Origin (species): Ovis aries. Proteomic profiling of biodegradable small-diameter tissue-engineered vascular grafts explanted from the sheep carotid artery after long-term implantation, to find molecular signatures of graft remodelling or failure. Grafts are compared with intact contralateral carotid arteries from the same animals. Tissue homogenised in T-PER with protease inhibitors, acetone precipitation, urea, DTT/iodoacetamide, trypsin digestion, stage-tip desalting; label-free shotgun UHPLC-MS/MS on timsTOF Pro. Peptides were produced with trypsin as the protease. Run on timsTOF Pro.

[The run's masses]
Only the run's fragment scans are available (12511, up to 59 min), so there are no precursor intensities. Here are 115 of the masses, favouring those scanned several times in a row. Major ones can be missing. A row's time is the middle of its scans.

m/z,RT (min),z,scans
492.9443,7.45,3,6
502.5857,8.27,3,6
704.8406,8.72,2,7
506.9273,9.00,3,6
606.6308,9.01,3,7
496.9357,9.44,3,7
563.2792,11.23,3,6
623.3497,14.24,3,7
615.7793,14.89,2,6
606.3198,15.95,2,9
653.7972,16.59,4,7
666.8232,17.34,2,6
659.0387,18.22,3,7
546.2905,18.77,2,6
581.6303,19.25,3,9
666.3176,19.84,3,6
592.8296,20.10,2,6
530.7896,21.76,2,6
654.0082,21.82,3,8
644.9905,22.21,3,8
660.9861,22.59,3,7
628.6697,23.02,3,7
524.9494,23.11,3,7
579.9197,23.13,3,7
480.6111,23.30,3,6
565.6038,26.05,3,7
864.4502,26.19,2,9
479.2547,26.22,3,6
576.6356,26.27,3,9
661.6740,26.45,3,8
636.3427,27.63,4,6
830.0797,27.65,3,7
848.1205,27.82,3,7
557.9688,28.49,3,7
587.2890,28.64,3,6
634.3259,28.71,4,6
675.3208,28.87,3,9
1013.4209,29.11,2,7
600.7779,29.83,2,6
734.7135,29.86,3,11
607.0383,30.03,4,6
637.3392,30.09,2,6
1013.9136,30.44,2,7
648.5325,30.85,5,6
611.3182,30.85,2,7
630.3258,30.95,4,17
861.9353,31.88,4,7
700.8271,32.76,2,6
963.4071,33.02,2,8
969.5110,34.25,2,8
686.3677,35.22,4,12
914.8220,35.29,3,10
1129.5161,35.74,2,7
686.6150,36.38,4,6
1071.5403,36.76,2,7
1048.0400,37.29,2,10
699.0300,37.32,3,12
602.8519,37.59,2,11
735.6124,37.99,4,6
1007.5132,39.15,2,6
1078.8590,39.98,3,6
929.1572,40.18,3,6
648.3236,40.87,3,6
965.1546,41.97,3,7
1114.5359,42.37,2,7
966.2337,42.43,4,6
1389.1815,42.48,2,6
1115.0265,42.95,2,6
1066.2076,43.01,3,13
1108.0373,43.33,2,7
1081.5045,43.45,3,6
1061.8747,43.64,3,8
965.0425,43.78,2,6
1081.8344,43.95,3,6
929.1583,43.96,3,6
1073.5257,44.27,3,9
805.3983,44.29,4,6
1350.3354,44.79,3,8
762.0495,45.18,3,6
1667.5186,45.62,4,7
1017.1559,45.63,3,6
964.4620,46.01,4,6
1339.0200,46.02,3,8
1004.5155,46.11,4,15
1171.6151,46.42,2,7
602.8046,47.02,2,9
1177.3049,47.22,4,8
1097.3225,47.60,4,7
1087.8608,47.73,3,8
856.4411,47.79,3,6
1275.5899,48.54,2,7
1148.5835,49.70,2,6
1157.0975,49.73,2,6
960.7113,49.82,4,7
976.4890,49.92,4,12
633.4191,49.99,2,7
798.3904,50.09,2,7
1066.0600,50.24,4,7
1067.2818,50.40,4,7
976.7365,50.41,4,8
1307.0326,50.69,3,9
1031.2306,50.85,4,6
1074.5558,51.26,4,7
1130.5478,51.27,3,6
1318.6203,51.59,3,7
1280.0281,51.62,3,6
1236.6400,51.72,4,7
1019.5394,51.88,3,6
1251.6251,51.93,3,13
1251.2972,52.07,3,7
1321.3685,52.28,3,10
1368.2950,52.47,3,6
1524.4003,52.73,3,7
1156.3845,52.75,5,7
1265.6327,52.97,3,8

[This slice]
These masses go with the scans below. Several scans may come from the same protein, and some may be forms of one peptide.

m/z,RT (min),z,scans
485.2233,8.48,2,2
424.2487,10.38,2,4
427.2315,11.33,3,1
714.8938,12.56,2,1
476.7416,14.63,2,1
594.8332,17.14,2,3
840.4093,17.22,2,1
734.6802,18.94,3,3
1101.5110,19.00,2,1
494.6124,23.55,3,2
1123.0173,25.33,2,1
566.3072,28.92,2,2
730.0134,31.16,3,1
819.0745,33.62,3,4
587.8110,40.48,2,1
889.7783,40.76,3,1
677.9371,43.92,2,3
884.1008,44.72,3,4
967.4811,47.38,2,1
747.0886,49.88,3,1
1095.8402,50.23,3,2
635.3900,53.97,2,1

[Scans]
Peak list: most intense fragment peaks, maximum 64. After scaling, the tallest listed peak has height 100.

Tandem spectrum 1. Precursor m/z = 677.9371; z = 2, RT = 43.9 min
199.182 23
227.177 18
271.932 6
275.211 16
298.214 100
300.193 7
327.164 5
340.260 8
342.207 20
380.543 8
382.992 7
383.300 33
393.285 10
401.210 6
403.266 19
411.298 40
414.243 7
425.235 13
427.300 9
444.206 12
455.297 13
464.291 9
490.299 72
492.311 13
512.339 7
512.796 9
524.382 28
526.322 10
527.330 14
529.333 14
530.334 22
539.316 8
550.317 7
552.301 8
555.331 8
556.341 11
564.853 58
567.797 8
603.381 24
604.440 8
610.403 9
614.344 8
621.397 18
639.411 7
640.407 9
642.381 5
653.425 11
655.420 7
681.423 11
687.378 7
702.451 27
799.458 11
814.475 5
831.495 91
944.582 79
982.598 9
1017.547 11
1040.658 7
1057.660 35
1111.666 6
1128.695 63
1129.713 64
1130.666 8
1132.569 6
ID: LIALLEVLSQKK, probability 99%
Protein: Calponin-homology (CH) domain-containing protein (JEQ12_020190, A0A6P7DLX7)
Annotated peaks: {"b3": 298.214, "y7": 831.495, "y8": 944.582, "y4": 490.299, "y10": 1128.695, "y10 2+": 564.853, "b4": 411.298, "y9": 1057.660, "a4": 383.300, "b5": 524.382, "y6": 702.451, "y5": 603.381, "a2": 199.182, "y3": 403.266, "y11 2+": 621.397, "b2": 227.177, "y2": 275.211, "y9 2+": 529.333, "b6": 653.425, "y10-NH3 2+": 556.341, "b4-H2O": 393.285, "internal VLS": 300.193, "y10-NH3": 1111.666, "y7-NH3": 814.475}

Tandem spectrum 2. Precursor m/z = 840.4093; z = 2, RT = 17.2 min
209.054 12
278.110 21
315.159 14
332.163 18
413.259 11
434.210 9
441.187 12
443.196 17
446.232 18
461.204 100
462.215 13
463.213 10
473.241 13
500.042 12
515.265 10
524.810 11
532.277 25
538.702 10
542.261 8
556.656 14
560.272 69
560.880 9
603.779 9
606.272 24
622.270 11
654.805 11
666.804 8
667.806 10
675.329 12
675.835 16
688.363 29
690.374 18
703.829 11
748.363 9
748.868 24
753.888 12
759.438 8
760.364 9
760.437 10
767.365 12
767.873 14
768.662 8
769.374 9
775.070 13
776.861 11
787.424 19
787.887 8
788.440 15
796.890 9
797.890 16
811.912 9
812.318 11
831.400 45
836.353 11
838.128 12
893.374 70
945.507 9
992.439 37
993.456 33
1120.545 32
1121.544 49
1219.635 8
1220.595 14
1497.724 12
ID: SPFEVKVGTEC[+57.0215]GNQK, probability 99%
Protein: Calponin-homology (CH) domain-containing protein (JEQ12_020190, A0A6P7DLX7)
Annotated peaks: {"b4": 461.204, "y8": 893.374, "b5": 560.272, "p-H2O 2+": 831.400, "y9": 992.439, "y10": 1120.545, "b6": 688.363, "a5": 532.277, "y5": 606.272, "b7": 787.424, "y4": 446.232, "b3": 332.163, "b4-H2O": 443.196, "b14 2+ M+1": 767.873, "internal PFEV": 473.241, "b14 2+": 767.365, "y7": 836.353, "y13 2+": 748.363, "y14 2+": 796.890, "b9": 945.507, "a7": 759.438, "y14-H2O 2+": 787.887, "b5-H2O": 542.261}

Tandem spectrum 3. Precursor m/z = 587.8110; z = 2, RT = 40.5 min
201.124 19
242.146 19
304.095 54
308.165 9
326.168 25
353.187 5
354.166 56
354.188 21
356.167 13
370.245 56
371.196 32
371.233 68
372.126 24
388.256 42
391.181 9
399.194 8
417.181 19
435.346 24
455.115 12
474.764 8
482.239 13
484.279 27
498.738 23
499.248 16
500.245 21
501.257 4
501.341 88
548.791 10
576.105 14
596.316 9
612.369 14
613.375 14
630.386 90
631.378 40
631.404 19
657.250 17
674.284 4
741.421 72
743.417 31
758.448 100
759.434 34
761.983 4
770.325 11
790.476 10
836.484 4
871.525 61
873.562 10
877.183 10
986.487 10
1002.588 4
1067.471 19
ID: [+43.0058]-MELQEIQLK, probability 45%; alternatively [+43.0058]-MEIQEIQLK, probability 45%
Protein: Tropomyosin alpha-1 chain (JEQ12_018195, A0A6P3TI22)
Annotated peaks (top candidate): {"y6": 758.448, "y5": 630.386, "y4": 501.341, "y6-NH3": 741.421, "y3-NH3": 371.233, "y7": 871.525, "y3-H2O": 370.245, "b2": 304.095, "y3": 388.256, "internal ELQ": 371.196, "internal LQEI": 484.279, "b3": 417.181, "b5-NH3": 657.250, "y5-H2O": 612.369, "b5": 674.284}

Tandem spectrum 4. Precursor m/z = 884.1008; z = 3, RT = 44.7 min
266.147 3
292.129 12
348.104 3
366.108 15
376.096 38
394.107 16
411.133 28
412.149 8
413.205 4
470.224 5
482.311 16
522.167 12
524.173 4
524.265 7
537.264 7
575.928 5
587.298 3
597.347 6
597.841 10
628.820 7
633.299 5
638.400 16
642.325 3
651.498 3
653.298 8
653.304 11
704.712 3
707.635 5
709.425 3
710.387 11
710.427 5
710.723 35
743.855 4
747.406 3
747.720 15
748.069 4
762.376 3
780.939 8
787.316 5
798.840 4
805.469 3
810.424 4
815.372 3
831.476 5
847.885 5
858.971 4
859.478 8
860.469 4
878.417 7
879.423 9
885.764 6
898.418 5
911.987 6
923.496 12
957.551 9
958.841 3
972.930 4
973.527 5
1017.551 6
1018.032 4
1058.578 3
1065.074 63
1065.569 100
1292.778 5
ID: C[+57.0215]SYQ[-17.0265]PSVEGVHMVHVTFAGVPIPR, probability 30%
Protein: Calponin-homology (CH) domain-containing protein (JEQ12_020190, A0A6P7DLX7), if the peptide is right
Annotated peaks: {"y20 2+ M+1": 1065.569, "y20 2+": 1065.074, "b3": 411.133, "y4": 482.311, "y6": 638.400, "b4": 522.167, "y17 2+": 923.496, "y9": 957.551, "y14 2+": 780.939, "p-NH3 3+": 878.417, "y11 2+": 597.347, "internal PSVEG": 470.224, "b7-H2O": 787.316, "internal PSVE": 413.205, "y16 2+": 858.971, "y7": 709.425}

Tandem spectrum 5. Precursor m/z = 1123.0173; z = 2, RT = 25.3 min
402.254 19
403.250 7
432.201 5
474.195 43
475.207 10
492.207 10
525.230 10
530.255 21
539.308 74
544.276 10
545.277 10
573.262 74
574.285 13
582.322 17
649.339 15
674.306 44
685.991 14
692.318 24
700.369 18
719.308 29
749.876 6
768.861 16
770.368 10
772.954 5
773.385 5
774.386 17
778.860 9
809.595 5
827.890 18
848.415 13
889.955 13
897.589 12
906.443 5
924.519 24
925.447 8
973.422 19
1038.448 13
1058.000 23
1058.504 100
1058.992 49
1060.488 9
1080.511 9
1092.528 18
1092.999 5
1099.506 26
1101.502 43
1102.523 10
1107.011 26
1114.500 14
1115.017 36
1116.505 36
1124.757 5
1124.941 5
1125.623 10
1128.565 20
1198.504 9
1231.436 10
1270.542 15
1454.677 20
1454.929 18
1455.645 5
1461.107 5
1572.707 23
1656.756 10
ID: [+43.0058]-SPYTVTVGQAC[+57.0215]NPGAC[+57.0215]HAVGR, probability 40%
Protein: Calponin-homology (CH) domain-containing protein (JEQ12_020190, A0A6P7DLX7), if the peptide is right
Annotated peaks: {"y5": 539.308, "b5-H2O": 573.262, "b6-H2O": 674.306, "b4-H2O": 474.195, "y14-NH3 2+": 719.308, "b6": 692.318, "y20 2+": 1058.000, "y16 2+": 827.890, "p-NH3 2+": 1114.500, "b8": 848.415, "b4": 492.207, "y7": 770.368, "y11": 1198.504, "b7-H2O": 773.385}

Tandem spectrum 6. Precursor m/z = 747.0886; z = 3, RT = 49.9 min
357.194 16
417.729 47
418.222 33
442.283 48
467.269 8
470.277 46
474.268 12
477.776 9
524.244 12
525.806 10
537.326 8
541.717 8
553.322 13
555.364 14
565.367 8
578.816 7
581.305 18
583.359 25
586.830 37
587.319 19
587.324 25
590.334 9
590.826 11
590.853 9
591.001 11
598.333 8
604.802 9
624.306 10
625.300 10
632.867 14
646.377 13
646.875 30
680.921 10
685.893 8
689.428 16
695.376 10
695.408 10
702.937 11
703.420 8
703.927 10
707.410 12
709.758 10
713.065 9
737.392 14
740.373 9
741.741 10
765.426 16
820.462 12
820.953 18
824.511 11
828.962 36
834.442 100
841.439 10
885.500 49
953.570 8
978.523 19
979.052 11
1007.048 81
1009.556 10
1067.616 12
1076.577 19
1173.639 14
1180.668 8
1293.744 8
ID: LLGWIQNKLPQ[+0.9840]LPITNFSR, probability 85%; alternatively LLGWIQN[+0.9840]KLPQLPITNFSR, probability 5%
Protein: Calponin-homology (CH) domain-containing protein (JEQ12_020190, A0A6P7DLX7)
Annotated peaks (top candidate): {"y7": 834.442, "y17 2+": 1007.048, "y15 2+": 885.500, "a4": 442.283, "y7 2+": 417.729, "b4": 470.277, "y14 2+": 828.962, "b11 2+": 646.875, "b5": 583.359, "y10 2+": 587.319, "y9": 1076.577, "y16 2+": 978.523, "internal LGW": 357.194, "y10": 1173.639, "y6": 737.392, "a5": 555.364, "y8 2+": 474.268, "b12 2+ M+1": 703.927, "y5": 624.306, "b8": 953.570, "b12 2+": 703.420}

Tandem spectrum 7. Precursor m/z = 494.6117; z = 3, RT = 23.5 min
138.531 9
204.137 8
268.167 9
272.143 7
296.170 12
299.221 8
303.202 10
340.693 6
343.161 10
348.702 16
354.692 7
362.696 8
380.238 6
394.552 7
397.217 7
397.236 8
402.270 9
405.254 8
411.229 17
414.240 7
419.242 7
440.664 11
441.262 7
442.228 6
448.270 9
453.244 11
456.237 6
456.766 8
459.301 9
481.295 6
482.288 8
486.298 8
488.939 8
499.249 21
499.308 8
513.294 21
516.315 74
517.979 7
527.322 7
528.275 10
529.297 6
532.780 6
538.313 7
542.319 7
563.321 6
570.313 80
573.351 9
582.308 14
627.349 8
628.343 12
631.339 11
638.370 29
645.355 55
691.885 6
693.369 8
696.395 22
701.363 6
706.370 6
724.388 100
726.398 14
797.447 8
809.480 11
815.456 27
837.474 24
ID: VRAWGPGLEGGVVGK, probability 99%
Protein: Calponin-homology (CH) domain-containing protein (JEQ12_020190, A0A6P7DLX7)
Annotated peaks: {"b7": 724.388, "b5": 570.313, "y6": 516.315, "y7": 645.355, "y9": 815.456, "b8": 837.474, "a7": 696.395, "b4": 513.294, "a8": 809.480, "b13-NH3 2+": 631.339, "internal EGGV": 343.161, "y3": 303.202, "y4": 402.270, "internal PGL": 268.167, "y5": 459.301, "y7-H2O": 627.349, "y10 2+": 456.766, "y9-H2O": 797.447, "y2": 204.137, "p-NH3 3+": 488.939, "a3": 299.221, "b7 2+": 362.696, "b8 2+": 419.242, "a5": 542.319, "y14 2+": 691.885, "b7-H2O": 706.370}

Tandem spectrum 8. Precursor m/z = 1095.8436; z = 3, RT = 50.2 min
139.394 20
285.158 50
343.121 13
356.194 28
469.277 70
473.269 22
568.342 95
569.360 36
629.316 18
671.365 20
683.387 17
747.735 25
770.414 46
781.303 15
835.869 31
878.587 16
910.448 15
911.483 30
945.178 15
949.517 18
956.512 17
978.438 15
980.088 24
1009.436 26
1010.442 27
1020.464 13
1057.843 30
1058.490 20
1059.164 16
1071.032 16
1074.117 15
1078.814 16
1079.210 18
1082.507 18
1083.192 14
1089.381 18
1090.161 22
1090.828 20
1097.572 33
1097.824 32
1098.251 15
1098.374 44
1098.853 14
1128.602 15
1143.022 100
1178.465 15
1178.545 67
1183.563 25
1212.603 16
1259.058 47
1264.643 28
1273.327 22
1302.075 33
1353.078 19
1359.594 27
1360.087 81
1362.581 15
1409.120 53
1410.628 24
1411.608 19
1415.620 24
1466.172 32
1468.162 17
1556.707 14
ID: [+43.0058]-ALGALVDSC[+57.0215]APGLC[+57.0215]PDWDSWDASKPVNNAR, probability 40%
Protein: Calponin-homology (CH) domain-containing protein (JEQ12_020190, A0A6P7DLX7), if the peptide is right
Annotated peaks: {"y20 2+": 1143.022, "b6": 568.342, "y24 2+ M+1": 1360.087, "b5": 469.277, "y21 2+": 1178.545, "y25 2+": 1409.120, "b3": 285.158, "b8": 770.414, "y23 2+": 1302.075, "b4": 356.194, "y24 2+": 1359.594, "y17 2+": 1009.436, "b14-H2O": 1410.628, "p-NH3 3+": 1090.161, "y11 2+": 629.316, "y9": 956.512}

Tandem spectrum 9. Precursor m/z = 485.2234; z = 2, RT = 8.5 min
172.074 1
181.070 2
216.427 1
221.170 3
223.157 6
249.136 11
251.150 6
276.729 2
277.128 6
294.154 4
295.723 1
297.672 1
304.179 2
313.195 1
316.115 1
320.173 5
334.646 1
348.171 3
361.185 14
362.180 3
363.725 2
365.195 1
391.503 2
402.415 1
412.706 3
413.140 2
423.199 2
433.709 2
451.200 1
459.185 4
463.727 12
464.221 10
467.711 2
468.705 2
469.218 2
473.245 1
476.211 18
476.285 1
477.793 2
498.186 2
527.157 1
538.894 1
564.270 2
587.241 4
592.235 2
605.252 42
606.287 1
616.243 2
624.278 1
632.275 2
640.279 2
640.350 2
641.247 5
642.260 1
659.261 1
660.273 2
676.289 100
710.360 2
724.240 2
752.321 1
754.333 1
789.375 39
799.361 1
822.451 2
ID: [+43.0058]-HIAEDADR, probability 85%
Protein: Tropomyosin alpha-1 chain (JEQ12_018195, A0A6P3TI22)
Annotated peaks: {"y6": 676.289, "y5": 605.252, "y7": 789.375, "y4": 476.211, "y3": 361.185, "b2": 294.154, "y5-H2O": 587.241, "y4-NH3": 459.185, "b1": 181.070, "y6-NH3": 659.261, "b3": 365.195, "internal AED": 316.115}

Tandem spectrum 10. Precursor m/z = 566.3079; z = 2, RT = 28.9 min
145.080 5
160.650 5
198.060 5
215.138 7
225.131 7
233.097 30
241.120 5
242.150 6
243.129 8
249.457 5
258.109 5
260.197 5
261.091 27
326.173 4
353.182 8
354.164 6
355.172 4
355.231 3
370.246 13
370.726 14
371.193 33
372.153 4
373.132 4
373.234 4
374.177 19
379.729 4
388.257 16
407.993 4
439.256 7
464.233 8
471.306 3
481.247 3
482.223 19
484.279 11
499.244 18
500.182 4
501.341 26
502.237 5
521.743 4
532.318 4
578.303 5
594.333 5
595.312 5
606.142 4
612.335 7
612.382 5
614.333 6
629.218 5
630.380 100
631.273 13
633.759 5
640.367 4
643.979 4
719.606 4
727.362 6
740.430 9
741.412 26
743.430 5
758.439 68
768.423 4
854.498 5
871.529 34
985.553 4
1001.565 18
ID: MELQEIQLK, probability 50%; alternatively MEIQEIQLK, probability 50%
Protein: Tropomyosin alpha-1 chain (JEQ12_018195, A0A6P3TI22)
Annotated peaks (top candidate): {"y5": 630.380, "y6": 758.439, "y7": 871.529, "internal ELQ": 371.193, "a2": 233.097, "b2": 261.091, "y6-NH3": 741.412, "y4": 501.341, "b3": 374.177, "y3": 388.257, "y3-H2O": 370.246, "b5": 631.273, "internal LQEI": 484.279, "y6-H2O": 740.430, "internal ELQ-H2O": 353.182, "internal LQ": 242.150, "b4": 502.237, "y2": 260.197, "y5-H2O": 612.382, "internal QE": 258.109, "y7-NH3": 854.498, "y6 2+": 379.729}

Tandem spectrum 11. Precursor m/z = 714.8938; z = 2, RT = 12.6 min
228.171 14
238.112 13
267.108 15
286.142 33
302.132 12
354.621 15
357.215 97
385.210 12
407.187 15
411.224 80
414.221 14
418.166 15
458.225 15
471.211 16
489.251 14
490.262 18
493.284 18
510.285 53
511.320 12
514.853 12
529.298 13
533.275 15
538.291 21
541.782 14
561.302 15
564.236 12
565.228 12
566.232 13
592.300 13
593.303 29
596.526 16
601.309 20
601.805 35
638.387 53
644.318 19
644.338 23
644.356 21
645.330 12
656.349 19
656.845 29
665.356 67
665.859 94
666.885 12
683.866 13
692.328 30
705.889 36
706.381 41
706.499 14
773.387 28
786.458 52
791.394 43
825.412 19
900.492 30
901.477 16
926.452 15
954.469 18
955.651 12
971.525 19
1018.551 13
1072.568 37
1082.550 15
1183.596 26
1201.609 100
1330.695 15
ID: VKETADFKVYTK, probability 99%
Protein: Calponin-homology (CH) domain-containing protein (JEQ12_020190, A0A6P7DLX7)
Annotated peaks: {"y10": 1201.609, "b3": 357.215, "y11 2+ M+1": 665.859, "y3": 411.224, "y11 2+": 665.356, "y5": 638.387, "b7": 791.394, "p-NH3 2+": 706.381, "y9": 1072.568, "p-H2O 2+": 705.889, "y11-NH3 2+": 656.845, "b7-H2O": 773.387, "y10-H2O": 1183.596, "y10 2+": 601.309, "y11-H2O 2+": 656.349, "y8": 971.525, "b8-H2O": 901.477, "b2": 228.171, "b5": 529.298, "b9": 1018.551, "y10-H2O 2+": 592.300, "internal ETA": 302.132}

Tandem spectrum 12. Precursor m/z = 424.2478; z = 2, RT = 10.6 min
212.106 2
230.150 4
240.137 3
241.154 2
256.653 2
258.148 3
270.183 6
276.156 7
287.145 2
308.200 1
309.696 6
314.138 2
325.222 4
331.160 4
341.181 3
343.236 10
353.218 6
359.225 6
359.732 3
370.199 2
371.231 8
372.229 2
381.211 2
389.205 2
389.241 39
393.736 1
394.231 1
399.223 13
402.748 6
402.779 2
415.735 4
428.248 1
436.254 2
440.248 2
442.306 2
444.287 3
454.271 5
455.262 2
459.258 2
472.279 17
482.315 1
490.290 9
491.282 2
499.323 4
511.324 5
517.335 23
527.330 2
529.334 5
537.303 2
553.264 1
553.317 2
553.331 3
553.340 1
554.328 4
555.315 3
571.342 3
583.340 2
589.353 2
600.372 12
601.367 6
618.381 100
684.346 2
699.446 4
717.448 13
ID: [+43.0058]-SVTKLEK, probability 90%
Protein: Tropomyosin alpha-1 chain (JEQ12_018195, A0A6P3TI22)
Annotated peaks: {"y5": 618.381, "y3": 389.241, "y4": 517.335, "internal TKLE": 472.279, "y6": 717.448, "y5-H2O": 600.372, "internal TKL": 343.236, "y3-H2O": 371.231, "y2": 276.156, "y6 2+": 359.225, "y5 2+": 309.696, "b3": 331.160, "b5-H2O": 554.328, "internal TK": 230.150, "p-NH3 2+": 415.735, "internal TKL-H2O": 325.222, "y6-H2O": 699.446, "y4-H2O": 499.323, "y2-H2O": 258.148, "b5-NH3": 555.315, "b4": 459.258, "internal VTKL": 442.306, "b2-H2O": 212.106}

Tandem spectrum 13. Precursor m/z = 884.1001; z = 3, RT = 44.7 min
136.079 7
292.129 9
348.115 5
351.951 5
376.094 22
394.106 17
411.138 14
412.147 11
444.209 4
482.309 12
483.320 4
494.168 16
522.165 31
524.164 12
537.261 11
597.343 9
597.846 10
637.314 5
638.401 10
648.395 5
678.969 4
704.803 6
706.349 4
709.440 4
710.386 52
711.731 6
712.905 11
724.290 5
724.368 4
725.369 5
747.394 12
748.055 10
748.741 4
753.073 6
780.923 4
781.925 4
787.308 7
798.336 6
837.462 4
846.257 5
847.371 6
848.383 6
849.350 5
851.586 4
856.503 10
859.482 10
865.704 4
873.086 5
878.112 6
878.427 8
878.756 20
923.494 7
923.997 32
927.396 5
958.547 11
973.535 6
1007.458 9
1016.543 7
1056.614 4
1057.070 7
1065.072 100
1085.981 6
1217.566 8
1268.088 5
ID: C[+39.9949]SYQPSVEGVHMVHVTFAGVPIPR, probability 70%
Protein: Calponin-homology (CH) domain-containing protein (JEQ12_020190, A0A6P7DLX7), if the peptide is right
Annotated peaks: {"y20 2+": 1065.072, "b4": 522.165, "b3-H2O": 376.094, "p-NH3 3+ M+1": 878.756, "b3": 394.106, "a4": 494.168, "y4": 482.309, "y6": 638.401, "y8": 856.503, "y11 2+ M+1": 597.846, "y11 2+": 597.343, "p-NH3 3+": 878.427, "b7-H2O": 787.308, "y17 2+": 923.494, "y19 2+": 1016.543, "y21 3+": 753.073, "b15 2+": 847.371, "y7": 709.440, "y10": 1056.614, "y14 2+": 780.923}

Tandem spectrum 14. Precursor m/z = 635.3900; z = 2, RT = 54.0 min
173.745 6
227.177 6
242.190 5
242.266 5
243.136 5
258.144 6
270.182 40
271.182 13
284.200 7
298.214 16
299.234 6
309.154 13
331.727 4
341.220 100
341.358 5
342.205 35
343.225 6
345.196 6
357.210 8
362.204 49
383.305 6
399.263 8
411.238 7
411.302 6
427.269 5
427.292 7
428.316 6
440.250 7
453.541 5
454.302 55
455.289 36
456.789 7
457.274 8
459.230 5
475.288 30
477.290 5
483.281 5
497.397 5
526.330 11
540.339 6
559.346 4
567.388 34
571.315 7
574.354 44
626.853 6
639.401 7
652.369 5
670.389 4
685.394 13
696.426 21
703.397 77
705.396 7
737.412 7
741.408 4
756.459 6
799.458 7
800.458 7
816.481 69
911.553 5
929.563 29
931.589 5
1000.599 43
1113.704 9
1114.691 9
ID: [+43.0058]-LIALLEVLSQK, probability 90%
Protein: Calponin-homology (CH) domain-containing protein (JEQ12_020190, A0A6P7DLX7)
Annotated peaks: {"b3": 341.220, "y6": 703.397, "y7": 816.481, "b4": 454.302, "y3": 362.204, "y5": 574.354, "y9": 1000.599, "b2": 270.182, "internal LLEV": 455.289, "b5": 567.388, "y4": 475.288, "y8": 929.563, "b6": 696.426, "internal IAL": 298.214, "y6-H2O": 685.394, "y10": 1113.704, "y4-H2O": 457.274, "y7-NH3": 799.458, "y2-NH3": 258.144, "internal LL": 227.177, "internal LE": 243.136, "y8-H2O": 911.553, "a2": 242.190}

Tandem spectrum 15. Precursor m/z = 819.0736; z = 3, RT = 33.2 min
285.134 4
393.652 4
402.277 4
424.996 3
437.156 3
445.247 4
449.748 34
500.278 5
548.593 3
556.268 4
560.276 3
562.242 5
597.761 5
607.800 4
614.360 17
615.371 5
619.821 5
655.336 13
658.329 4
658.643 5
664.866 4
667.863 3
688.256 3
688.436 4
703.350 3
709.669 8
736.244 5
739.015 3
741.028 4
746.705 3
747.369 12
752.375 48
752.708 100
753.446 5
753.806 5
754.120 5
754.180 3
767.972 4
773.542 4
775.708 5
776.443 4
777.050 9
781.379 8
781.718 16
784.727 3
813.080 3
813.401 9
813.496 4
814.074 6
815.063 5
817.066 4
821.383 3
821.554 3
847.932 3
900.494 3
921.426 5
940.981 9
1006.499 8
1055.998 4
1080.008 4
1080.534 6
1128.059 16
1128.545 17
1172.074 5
ID: LSPFMADIRDAPQDFHPDRVK, probability 90%
Protein: Calponin-homology (CH) domain-containing protein (JEQ12_020190, A0A6P7DLX7)
Annotated peaks: {"y19 3+ M+1": 752.708, "y19 3+": 752.375, "y7 2+": 449.748, "y5": 614.360, "b10-H2O": 1128.545, "y19 2+": 1128.059, "y20 3+ M+1": 781.718, "y11 2+": 655.336, "p-NH3 3+": 813.401, "y20 3+": 781.379, "y10 2+": 619.821, "y4-NH3": 500.278, "b16 2+": 921.426, "y3": 402.277, "b4": 445.247, "p-H2O 3+": 813.080}

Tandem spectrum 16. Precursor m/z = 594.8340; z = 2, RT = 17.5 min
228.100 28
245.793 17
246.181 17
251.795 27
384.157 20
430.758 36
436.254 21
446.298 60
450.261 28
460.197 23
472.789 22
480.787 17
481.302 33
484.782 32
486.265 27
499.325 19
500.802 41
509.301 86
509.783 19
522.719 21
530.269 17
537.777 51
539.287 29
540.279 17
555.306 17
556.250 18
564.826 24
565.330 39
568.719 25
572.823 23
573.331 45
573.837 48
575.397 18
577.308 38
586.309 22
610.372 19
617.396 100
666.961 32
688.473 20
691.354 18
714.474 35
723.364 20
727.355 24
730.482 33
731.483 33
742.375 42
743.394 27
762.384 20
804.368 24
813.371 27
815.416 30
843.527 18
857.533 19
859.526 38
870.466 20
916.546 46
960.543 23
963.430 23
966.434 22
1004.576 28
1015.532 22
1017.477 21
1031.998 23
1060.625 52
ID: GAGSGELK[+43.0058]VTVK, probability 90%
Protein: Calponin-homology (CH) domain-containing protein (JEQ12_020190, A0A6P7DLX7)
Annotated peaks: {"y5": 617.396, "y4": 446.298, "y8": 916.546, "y7": 859.526, "y6": 730.482, "y8-NH3 2+": 450.261, "y2": 246.181}

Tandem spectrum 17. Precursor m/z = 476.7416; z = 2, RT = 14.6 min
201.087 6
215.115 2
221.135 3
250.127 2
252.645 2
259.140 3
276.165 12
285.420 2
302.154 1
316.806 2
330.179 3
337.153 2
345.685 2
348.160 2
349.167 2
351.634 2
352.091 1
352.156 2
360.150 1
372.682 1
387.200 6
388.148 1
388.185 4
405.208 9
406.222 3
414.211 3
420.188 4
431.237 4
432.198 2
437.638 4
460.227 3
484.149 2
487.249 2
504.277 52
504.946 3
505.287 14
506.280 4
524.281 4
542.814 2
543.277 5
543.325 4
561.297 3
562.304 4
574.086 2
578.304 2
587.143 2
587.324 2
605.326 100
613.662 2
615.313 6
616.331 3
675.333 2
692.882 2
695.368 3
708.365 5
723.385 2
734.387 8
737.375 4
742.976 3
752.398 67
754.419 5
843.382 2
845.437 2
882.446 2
ID: AEFTVETR, probability 99%
Protein: Calponin-homology (CH) domain-containing protein (JEQ12_020190, A0A6P7DLX7)
Annotated peaks: {"y5": 605.326, "y6": 752.398, "y4": 504.277, "y2": 276.165, "y3": 405.208, "y6-H2O": 734.387, "y3-H2O": 387.200, "b2": 201.087, "y3-NH3": 388.185, "y2-NH3": 259.140, "y5-H2O": 587.324, "y4 2+": 252.645, "b3": 348.160, "y4-NH3": 487.249}

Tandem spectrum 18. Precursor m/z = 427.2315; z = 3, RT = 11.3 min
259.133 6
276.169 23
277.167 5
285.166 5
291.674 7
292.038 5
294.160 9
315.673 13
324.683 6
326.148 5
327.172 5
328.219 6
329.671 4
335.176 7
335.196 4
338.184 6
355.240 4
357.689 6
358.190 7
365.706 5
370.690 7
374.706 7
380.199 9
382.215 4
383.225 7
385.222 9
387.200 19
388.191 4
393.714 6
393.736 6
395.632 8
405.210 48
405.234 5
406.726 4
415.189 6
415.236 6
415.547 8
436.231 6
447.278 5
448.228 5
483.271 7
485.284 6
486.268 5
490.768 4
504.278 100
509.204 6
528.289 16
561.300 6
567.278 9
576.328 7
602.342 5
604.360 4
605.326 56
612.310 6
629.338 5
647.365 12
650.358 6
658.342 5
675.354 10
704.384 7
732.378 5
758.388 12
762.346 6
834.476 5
Relative to scan 17, this peptide measures about 327.20 Da heavier. Recurring here: scan 17's y2, y3, y4 and y5. Shifted by that mass: that scan's b2 to 528.289 (b4 here), b3 to 675.354 (b5 here).
ID: K[+43.0058]RAEFTVETR, probability 75%; alternatively [+43.0058]-KRAEFTVETR, probability 10%
Protein: Calponin-homology (CH) domain-containing protein (JEQ12_020190, A0A6P7DLX7)
Annotated peaks (top candidate): {"y4": 504.278, "y5": 605.326, "y3": 405.210, "y2": 276.169, "y3-H2O": 387.200, "b4": 528.289, "a5": 647.365, "b5": 675.354, "y5-H2O 2+": 294.160, "b5 2+": 338.184, "y4-H2O": 486.268, "b5-NH3 2+": 329.671}

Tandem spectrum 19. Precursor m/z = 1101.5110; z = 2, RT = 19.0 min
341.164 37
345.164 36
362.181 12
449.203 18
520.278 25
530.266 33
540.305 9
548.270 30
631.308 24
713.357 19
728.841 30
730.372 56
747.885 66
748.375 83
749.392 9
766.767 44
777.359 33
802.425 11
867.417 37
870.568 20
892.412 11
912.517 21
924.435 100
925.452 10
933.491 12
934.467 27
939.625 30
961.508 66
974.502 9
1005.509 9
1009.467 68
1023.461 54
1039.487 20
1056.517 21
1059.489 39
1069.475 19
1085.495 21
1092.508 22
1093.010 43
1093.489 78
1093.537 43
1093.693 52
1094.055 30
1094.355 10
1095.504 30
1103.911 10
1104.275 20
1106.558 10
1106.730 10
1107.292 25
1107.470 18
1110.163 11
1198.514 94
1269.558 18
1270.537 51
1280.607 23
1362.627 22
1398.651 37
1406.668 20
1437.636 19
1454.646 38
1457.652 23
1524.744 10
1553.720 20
ID: SPYTVTVGQAC[+57.0215]NPGAC[+57.0215]HAVGR, probability 90%
Protein: Calponin-homology (CH) domain-containing protein (JEQ12_020190, A0A6P7DLX7)
Annotated peaks: {"y9": 924.435, "y11": 1198.514, "b7": 748.375, "y19 2+": 1009.467, "b7-H2O": 730.372, "p-NH3 2+": 1093.010, "y14": 1454.646, "b5-H2O": 530.266, "y15 2+": 777.359, "b5": 548.270, "a5": 520.278, "b6-H2O": 631.308, "p-H2O 2+": 1092.508, "y15": 1553.720, "y14-NH3": 1437.636, "y12": 1269.558, "b4": 449.203}

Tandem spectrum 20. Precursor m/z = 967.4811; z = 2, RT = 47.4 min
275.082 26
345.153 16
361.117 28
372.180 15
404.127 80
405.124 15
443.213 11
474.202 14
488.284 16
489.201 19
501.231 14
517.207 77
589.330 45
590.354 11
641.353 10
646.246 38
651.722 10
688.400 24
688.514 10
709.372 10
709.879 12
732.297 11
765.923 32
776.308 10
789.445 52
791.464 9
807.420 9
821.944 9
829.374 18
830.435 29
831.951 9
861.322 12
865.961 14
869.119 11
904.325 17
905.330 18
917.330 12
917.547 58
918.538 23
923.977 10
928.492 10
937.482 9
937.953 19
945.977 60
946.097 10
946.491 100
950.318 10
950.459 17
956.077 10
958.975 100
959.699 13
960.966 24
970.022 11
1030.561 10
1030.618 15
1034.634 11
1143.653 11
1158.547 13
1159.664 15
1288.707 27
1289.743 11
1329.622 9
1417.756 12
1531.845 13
ID: [+43.0058]-C[+57.0215]AELEEELKTVTNNLK, probability 90%
Protein: Tropomyosin alpha-1 chain (JEQ12_018195, A0A6P3TI22)
Annotated peaks: {"p-NH3 2+": 958.975, "b3": 404.127, "b4": 517.207, "y8": 917.547, "y7": 789.445, "y5": 589.330, "b5": 646.246, "y13 2+": 765.923, "y14 2+": 830.435, "y11": 1288.707, "b2": 275.082, "y6": 688.400, "b7 M+1": 905.330, "b14-NH3 2+": 829.374, "b7": 904.325, "y4": 488.284, "y9": 1030.618, "y10": 1159.664, "y15 2+": 865.961, "y12 2+ M+1": 709.879, "y12": 1417.756, "internal AELE": 443.213, "y12 2+": 709.372, "y14-NH3 2+": 821.944}

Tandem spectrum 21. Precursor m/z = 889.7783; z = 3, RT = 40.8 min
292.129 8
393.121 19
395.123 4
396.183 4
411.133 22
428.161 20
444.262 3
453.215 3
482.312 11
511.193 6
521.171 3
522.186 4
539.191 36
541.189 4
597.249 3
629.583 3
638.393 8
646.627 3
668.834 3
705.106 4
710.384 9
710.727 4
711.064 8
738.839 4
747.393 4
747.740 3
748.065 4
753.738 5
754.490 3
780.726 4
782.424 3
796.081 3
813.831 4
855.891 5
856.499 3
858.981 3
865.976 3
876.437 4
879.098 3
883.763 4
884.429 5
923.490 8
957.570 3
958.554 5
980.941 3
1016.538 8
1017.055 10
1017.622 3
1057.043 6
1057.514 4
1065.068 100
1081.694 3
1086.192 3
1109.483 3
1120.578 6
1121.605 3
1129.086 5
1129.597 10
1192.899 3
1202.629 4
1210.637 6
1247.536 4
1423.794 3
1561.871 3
ID: C[+57.0215]SYQPSVEGVHMVHVTFAGVPIPR, probability 90%
Protein: Calponin-homology (CH) domain-containing protein (JEQ12_020190, A0A6P7DLX7)
Annotated peaks: {"y20 2+": 1065.068, "b4": 539.191, "b3": 411.133, "b3-H2O": 393.121, "y4": 482.312, "y21 2+ M+1": 1129.597, "y6": 638.393, "y17 2+": 923.490, "y19 2+": 1016.538, "internal YQ": 292.129, "y21-NH3 2+": 1120.578, "y22 2+": 1210.637, "a4": 511.193, "b15 2+": 855.891, "y21 2+": 1129.086, "p-H2O 3+": 883.763, "y9": 957.570, "y8": 856.499, "y16 2+": 858.981, "b4-H2O": 521.171, "y13": 1423.794}

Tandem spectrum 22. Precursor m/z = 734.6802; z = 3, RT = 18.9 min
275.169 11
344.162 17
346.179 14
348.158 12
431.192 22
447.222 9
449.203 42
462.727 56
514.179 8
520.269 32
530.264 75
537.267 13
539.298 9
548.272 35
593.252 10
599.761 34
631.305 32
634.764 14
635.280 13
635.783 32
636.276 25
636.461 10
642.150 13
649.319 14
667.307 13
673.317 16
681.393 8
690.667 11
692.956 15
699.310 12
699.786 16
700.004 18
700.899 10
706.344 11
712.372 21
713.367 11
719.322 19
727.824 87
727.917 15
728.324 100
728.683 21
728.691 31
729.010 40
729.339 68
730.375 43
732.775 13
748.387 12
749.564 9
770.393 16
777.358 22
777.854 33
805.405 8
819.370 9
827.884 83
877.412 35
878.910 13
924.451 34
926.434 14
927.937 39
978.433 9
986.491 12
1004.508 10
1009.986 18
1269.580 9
Same neutral mass as scan 19, at another charge and at about the same time. Recurring here: that scan's b4, b5, b7, y9, y12 and y15 2+.
ID: SPYTVTVGQAC[+57.0215]NPGAC[+57.0215]HAVGR, probability 99%
Protein: Calponin-homology (CH) domain-containing protein (JEQ12_020190, A0A6P7DLX7)
Annotated peaks: {"y14 2+ M+1": 728.324, "y14 2+": 727.824, "y16 2+": 827.884, "b5-H2O": 530.264, "p-NH3 3+ M+1": 729.339, "y9 2+": 462.727, "b7-H2O": 730.375, "b4": 449.203, "p-NH3 3+": 729.010, "y18 2+": 927.937, "b5": 548.272, "y17 2+": 877.412, "y11 2+": 599.761, "y9": 924.451, "y15 2+ M+1": 777.854, "b6-H2O": 631.305, "b4-H2O": 431.192, "y15 2+": 777.358, "p-H2O 3+": 728.683, "y14-NH3 2+": 719.322, "y19 3+": 673.317, "b6": 649.319, "y12 2+": 635.280, "b7": 748.387, "y13 2+": 699.310, "b3": 348.158, "b10-H2O": 986.491, "b10": 1004.508, "y16-NH3 2+": 819.370, "y12": 1269.580, "y5": 539.298, "b8": 805.405}

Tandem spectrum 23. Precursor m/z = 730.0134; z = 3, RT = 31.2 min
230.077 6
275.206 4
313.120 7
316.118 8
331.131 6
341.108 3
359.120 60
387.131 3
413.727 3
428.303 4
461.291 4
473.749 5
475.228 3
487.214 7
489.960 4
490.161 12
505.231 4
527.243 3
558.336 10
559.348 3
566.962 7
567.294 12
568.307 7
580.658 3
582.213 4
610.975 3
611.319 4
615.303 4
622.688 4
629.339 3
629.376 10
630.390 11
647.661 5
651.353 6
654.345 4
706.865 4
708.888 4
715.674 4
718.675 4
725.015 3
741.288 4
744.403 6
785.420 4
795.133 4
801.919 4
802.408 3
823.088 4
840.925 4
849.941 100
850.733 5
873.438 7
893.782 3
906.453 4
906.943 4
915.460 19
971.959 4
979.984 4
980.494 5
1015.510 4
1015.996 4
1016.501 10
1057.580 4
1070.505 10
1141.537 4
ID: [+43.0058]-DAEMPATEKDLAEDAPWKK, probability 90%
Protein: Calponin-homology (CH) domain-containing protein (JEQ12_020190, A0A6P7DLX7)
Annotated peaks: {"y15 2+": 849.941, "b3": 359.120, "y16 2+": 915.460, "b4": 490.161, "y4": 558.336, "y5": 629.376, "y7": 873.438, "b2": 230.077, "y6": 744.403, "a3": 331.131, "y17 2+ M+1": 980.494, "y18 2+": 1015.510, "y2": 275.206, "b7-H2O": 741.288, "y15-H2O 2+": 840.925, "y16-NH3 2+": 906.943, "y12-NH3 2+": 706.865, "y16-H2O 2+": 906.453, "y9": 1057.580, "y3": 461.291, "y17 2+": 979.984, "b3-H2O": 341.108}

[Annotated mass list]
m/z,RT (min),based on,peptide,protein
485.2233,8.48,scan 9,[+43.0058]-HIAEDADR,Tropomyosin alpha-1 chain (A0A6P3TI22)
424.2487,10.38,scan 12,[+43.0058]-SVTKLEK,Tropomyosin alpha-1 chain (A0A6P3TI22)
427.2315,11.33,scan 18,K[+43.0058]RAEFTVETR (site uncertain),Calponin-homology (CH) domain-containing protein (A0A6P7DLX7)
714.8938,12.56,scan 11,VKETADFKVYTK,Calponin-homology (CH) domain-containing protein (A0A6P7DLX7)
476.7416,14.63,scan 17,AEFTVETR,Calponin-homology (CH) domain-containing protein (A0A6P7DLX7)
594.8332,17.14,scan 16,GAGSGELK[+43.0058]VTVK,Calponin-homology (CH) domain-containing protein (A0A6P7DLX7)
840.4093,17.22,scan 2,SPFEVKVGTEC[+57.0215]GNQK,Calponin-homology (CH) domain-containing protein (A0A6P7DLX7)
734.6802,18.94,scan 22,SPYTVTVGQAC[+57.0215]NPGAC[+57.0215]HAVGR,Calponin-homology (CH) domain-containing protein (A0A6P7DLX7)
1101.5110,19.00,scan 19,SPYTVTVGQAC[+57.0215]NPGAC[+57.0215]HAVGR,Calponin-homology (CH) domain-containing protein (A0A6P7DLX7)
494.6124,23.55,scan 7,VRAWGPGLEGGVVGK,Calponin-homology (CH) domain-containing protein (A0A6P7DLX7)
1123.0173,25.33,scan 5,[+43.0058]-SPYTVTVGQAC[+57.0215]NPGAC[+57.0215]HAVGR (only a guess),"Calponin-homology (CH) domain-containing protein (A0A6P7DLX7), if the peptide is right"
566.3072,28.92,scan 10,MELQEIQLK (I or L uncertain),Tropomyosin alpha-1 chain (A0A6P3TI22)
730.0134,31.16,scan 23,[+43.0058]-DAEMPATEKDLAEDAPWKK,Calponin-homology (CH) domain-containing protein (A0A6P7DLX7)
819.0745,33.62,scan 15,LSPFMADIRDAPQDFHPDRVK,Calponin-homology (CH) domain-containing protein (A0A6P7DLX7)
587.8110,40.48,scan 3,[+43.0058]-MELQEIQLK (I or L uncertain),Tropomyosin alpha-1 chain (A0A6P3TI22)
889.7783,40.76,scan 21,C[+57.0215]SYQPSVEGVHMVHVTFAGVPIPR,Calponin-homology (CH) domain-containing protein (A0A6P7DLX7)
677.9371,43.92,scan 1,LIALLEVLSQKK,Calponin-homology (CH) domain-containing protein (A0A6P7DLX7)
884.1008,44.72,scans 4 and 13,C[+39.9949]SYQPSVEGVHMVHVTFAGVPIPR (uncertain),"Calponin-homology (CH) domain-containing protein (A0A6P7DLX7), if the peptide is right"
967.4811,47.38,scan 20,[+43.0058]-C[+57.0215]AELEEELKTVTNNLK,Tropomyosin alpha-1 chain (A0A6P3TI22)
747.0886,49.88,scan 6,LLGWIQNKLPQ[+0.9840]LPITNFSR (site uncertain),Calponin-homology (CH) domain-containing protein (A0A6P7DLX7)
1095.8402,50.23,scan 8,[+43.0058]-ALGALVDSC[+57.0215]APGLC[+57.0215]PDWDSWDASKPVNNAR (only a guess),"Calponin-homology (CH) domain-containing protein (A0A6P7DLX7), if the peptide is right"
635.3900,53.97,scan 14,[+43.0058]-LIALLEVLSQK,Calponin-homology (CH) domain-containing protein (A0A6P7DLX7)

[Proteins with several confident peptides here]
- Scans 1, 2, 6, 7, 11, 14, 15, 16, 17, 18, 19, 21, 22 and 23: 13 peptides of Calponin-homology (CH) domain-containing protein (JEQ12_020190, A0A6P7DLX7). These scans cover residues 25-43, 77-88, 172-190, 300-309, 444-488, 497-520, 564-593 and 656-676 of its 2639 residues. Scans 4, 5, 8 and 13 may belong here too.
- Scans 3, 9, 10, 12 and 20: 4 peptides of Tropomyosin alpha-1 chain (JEQ12_018195, A0A6P3TI22). These scans cover residues 141-149, 153-160, 190-205 and 245-251 of its 284 residues.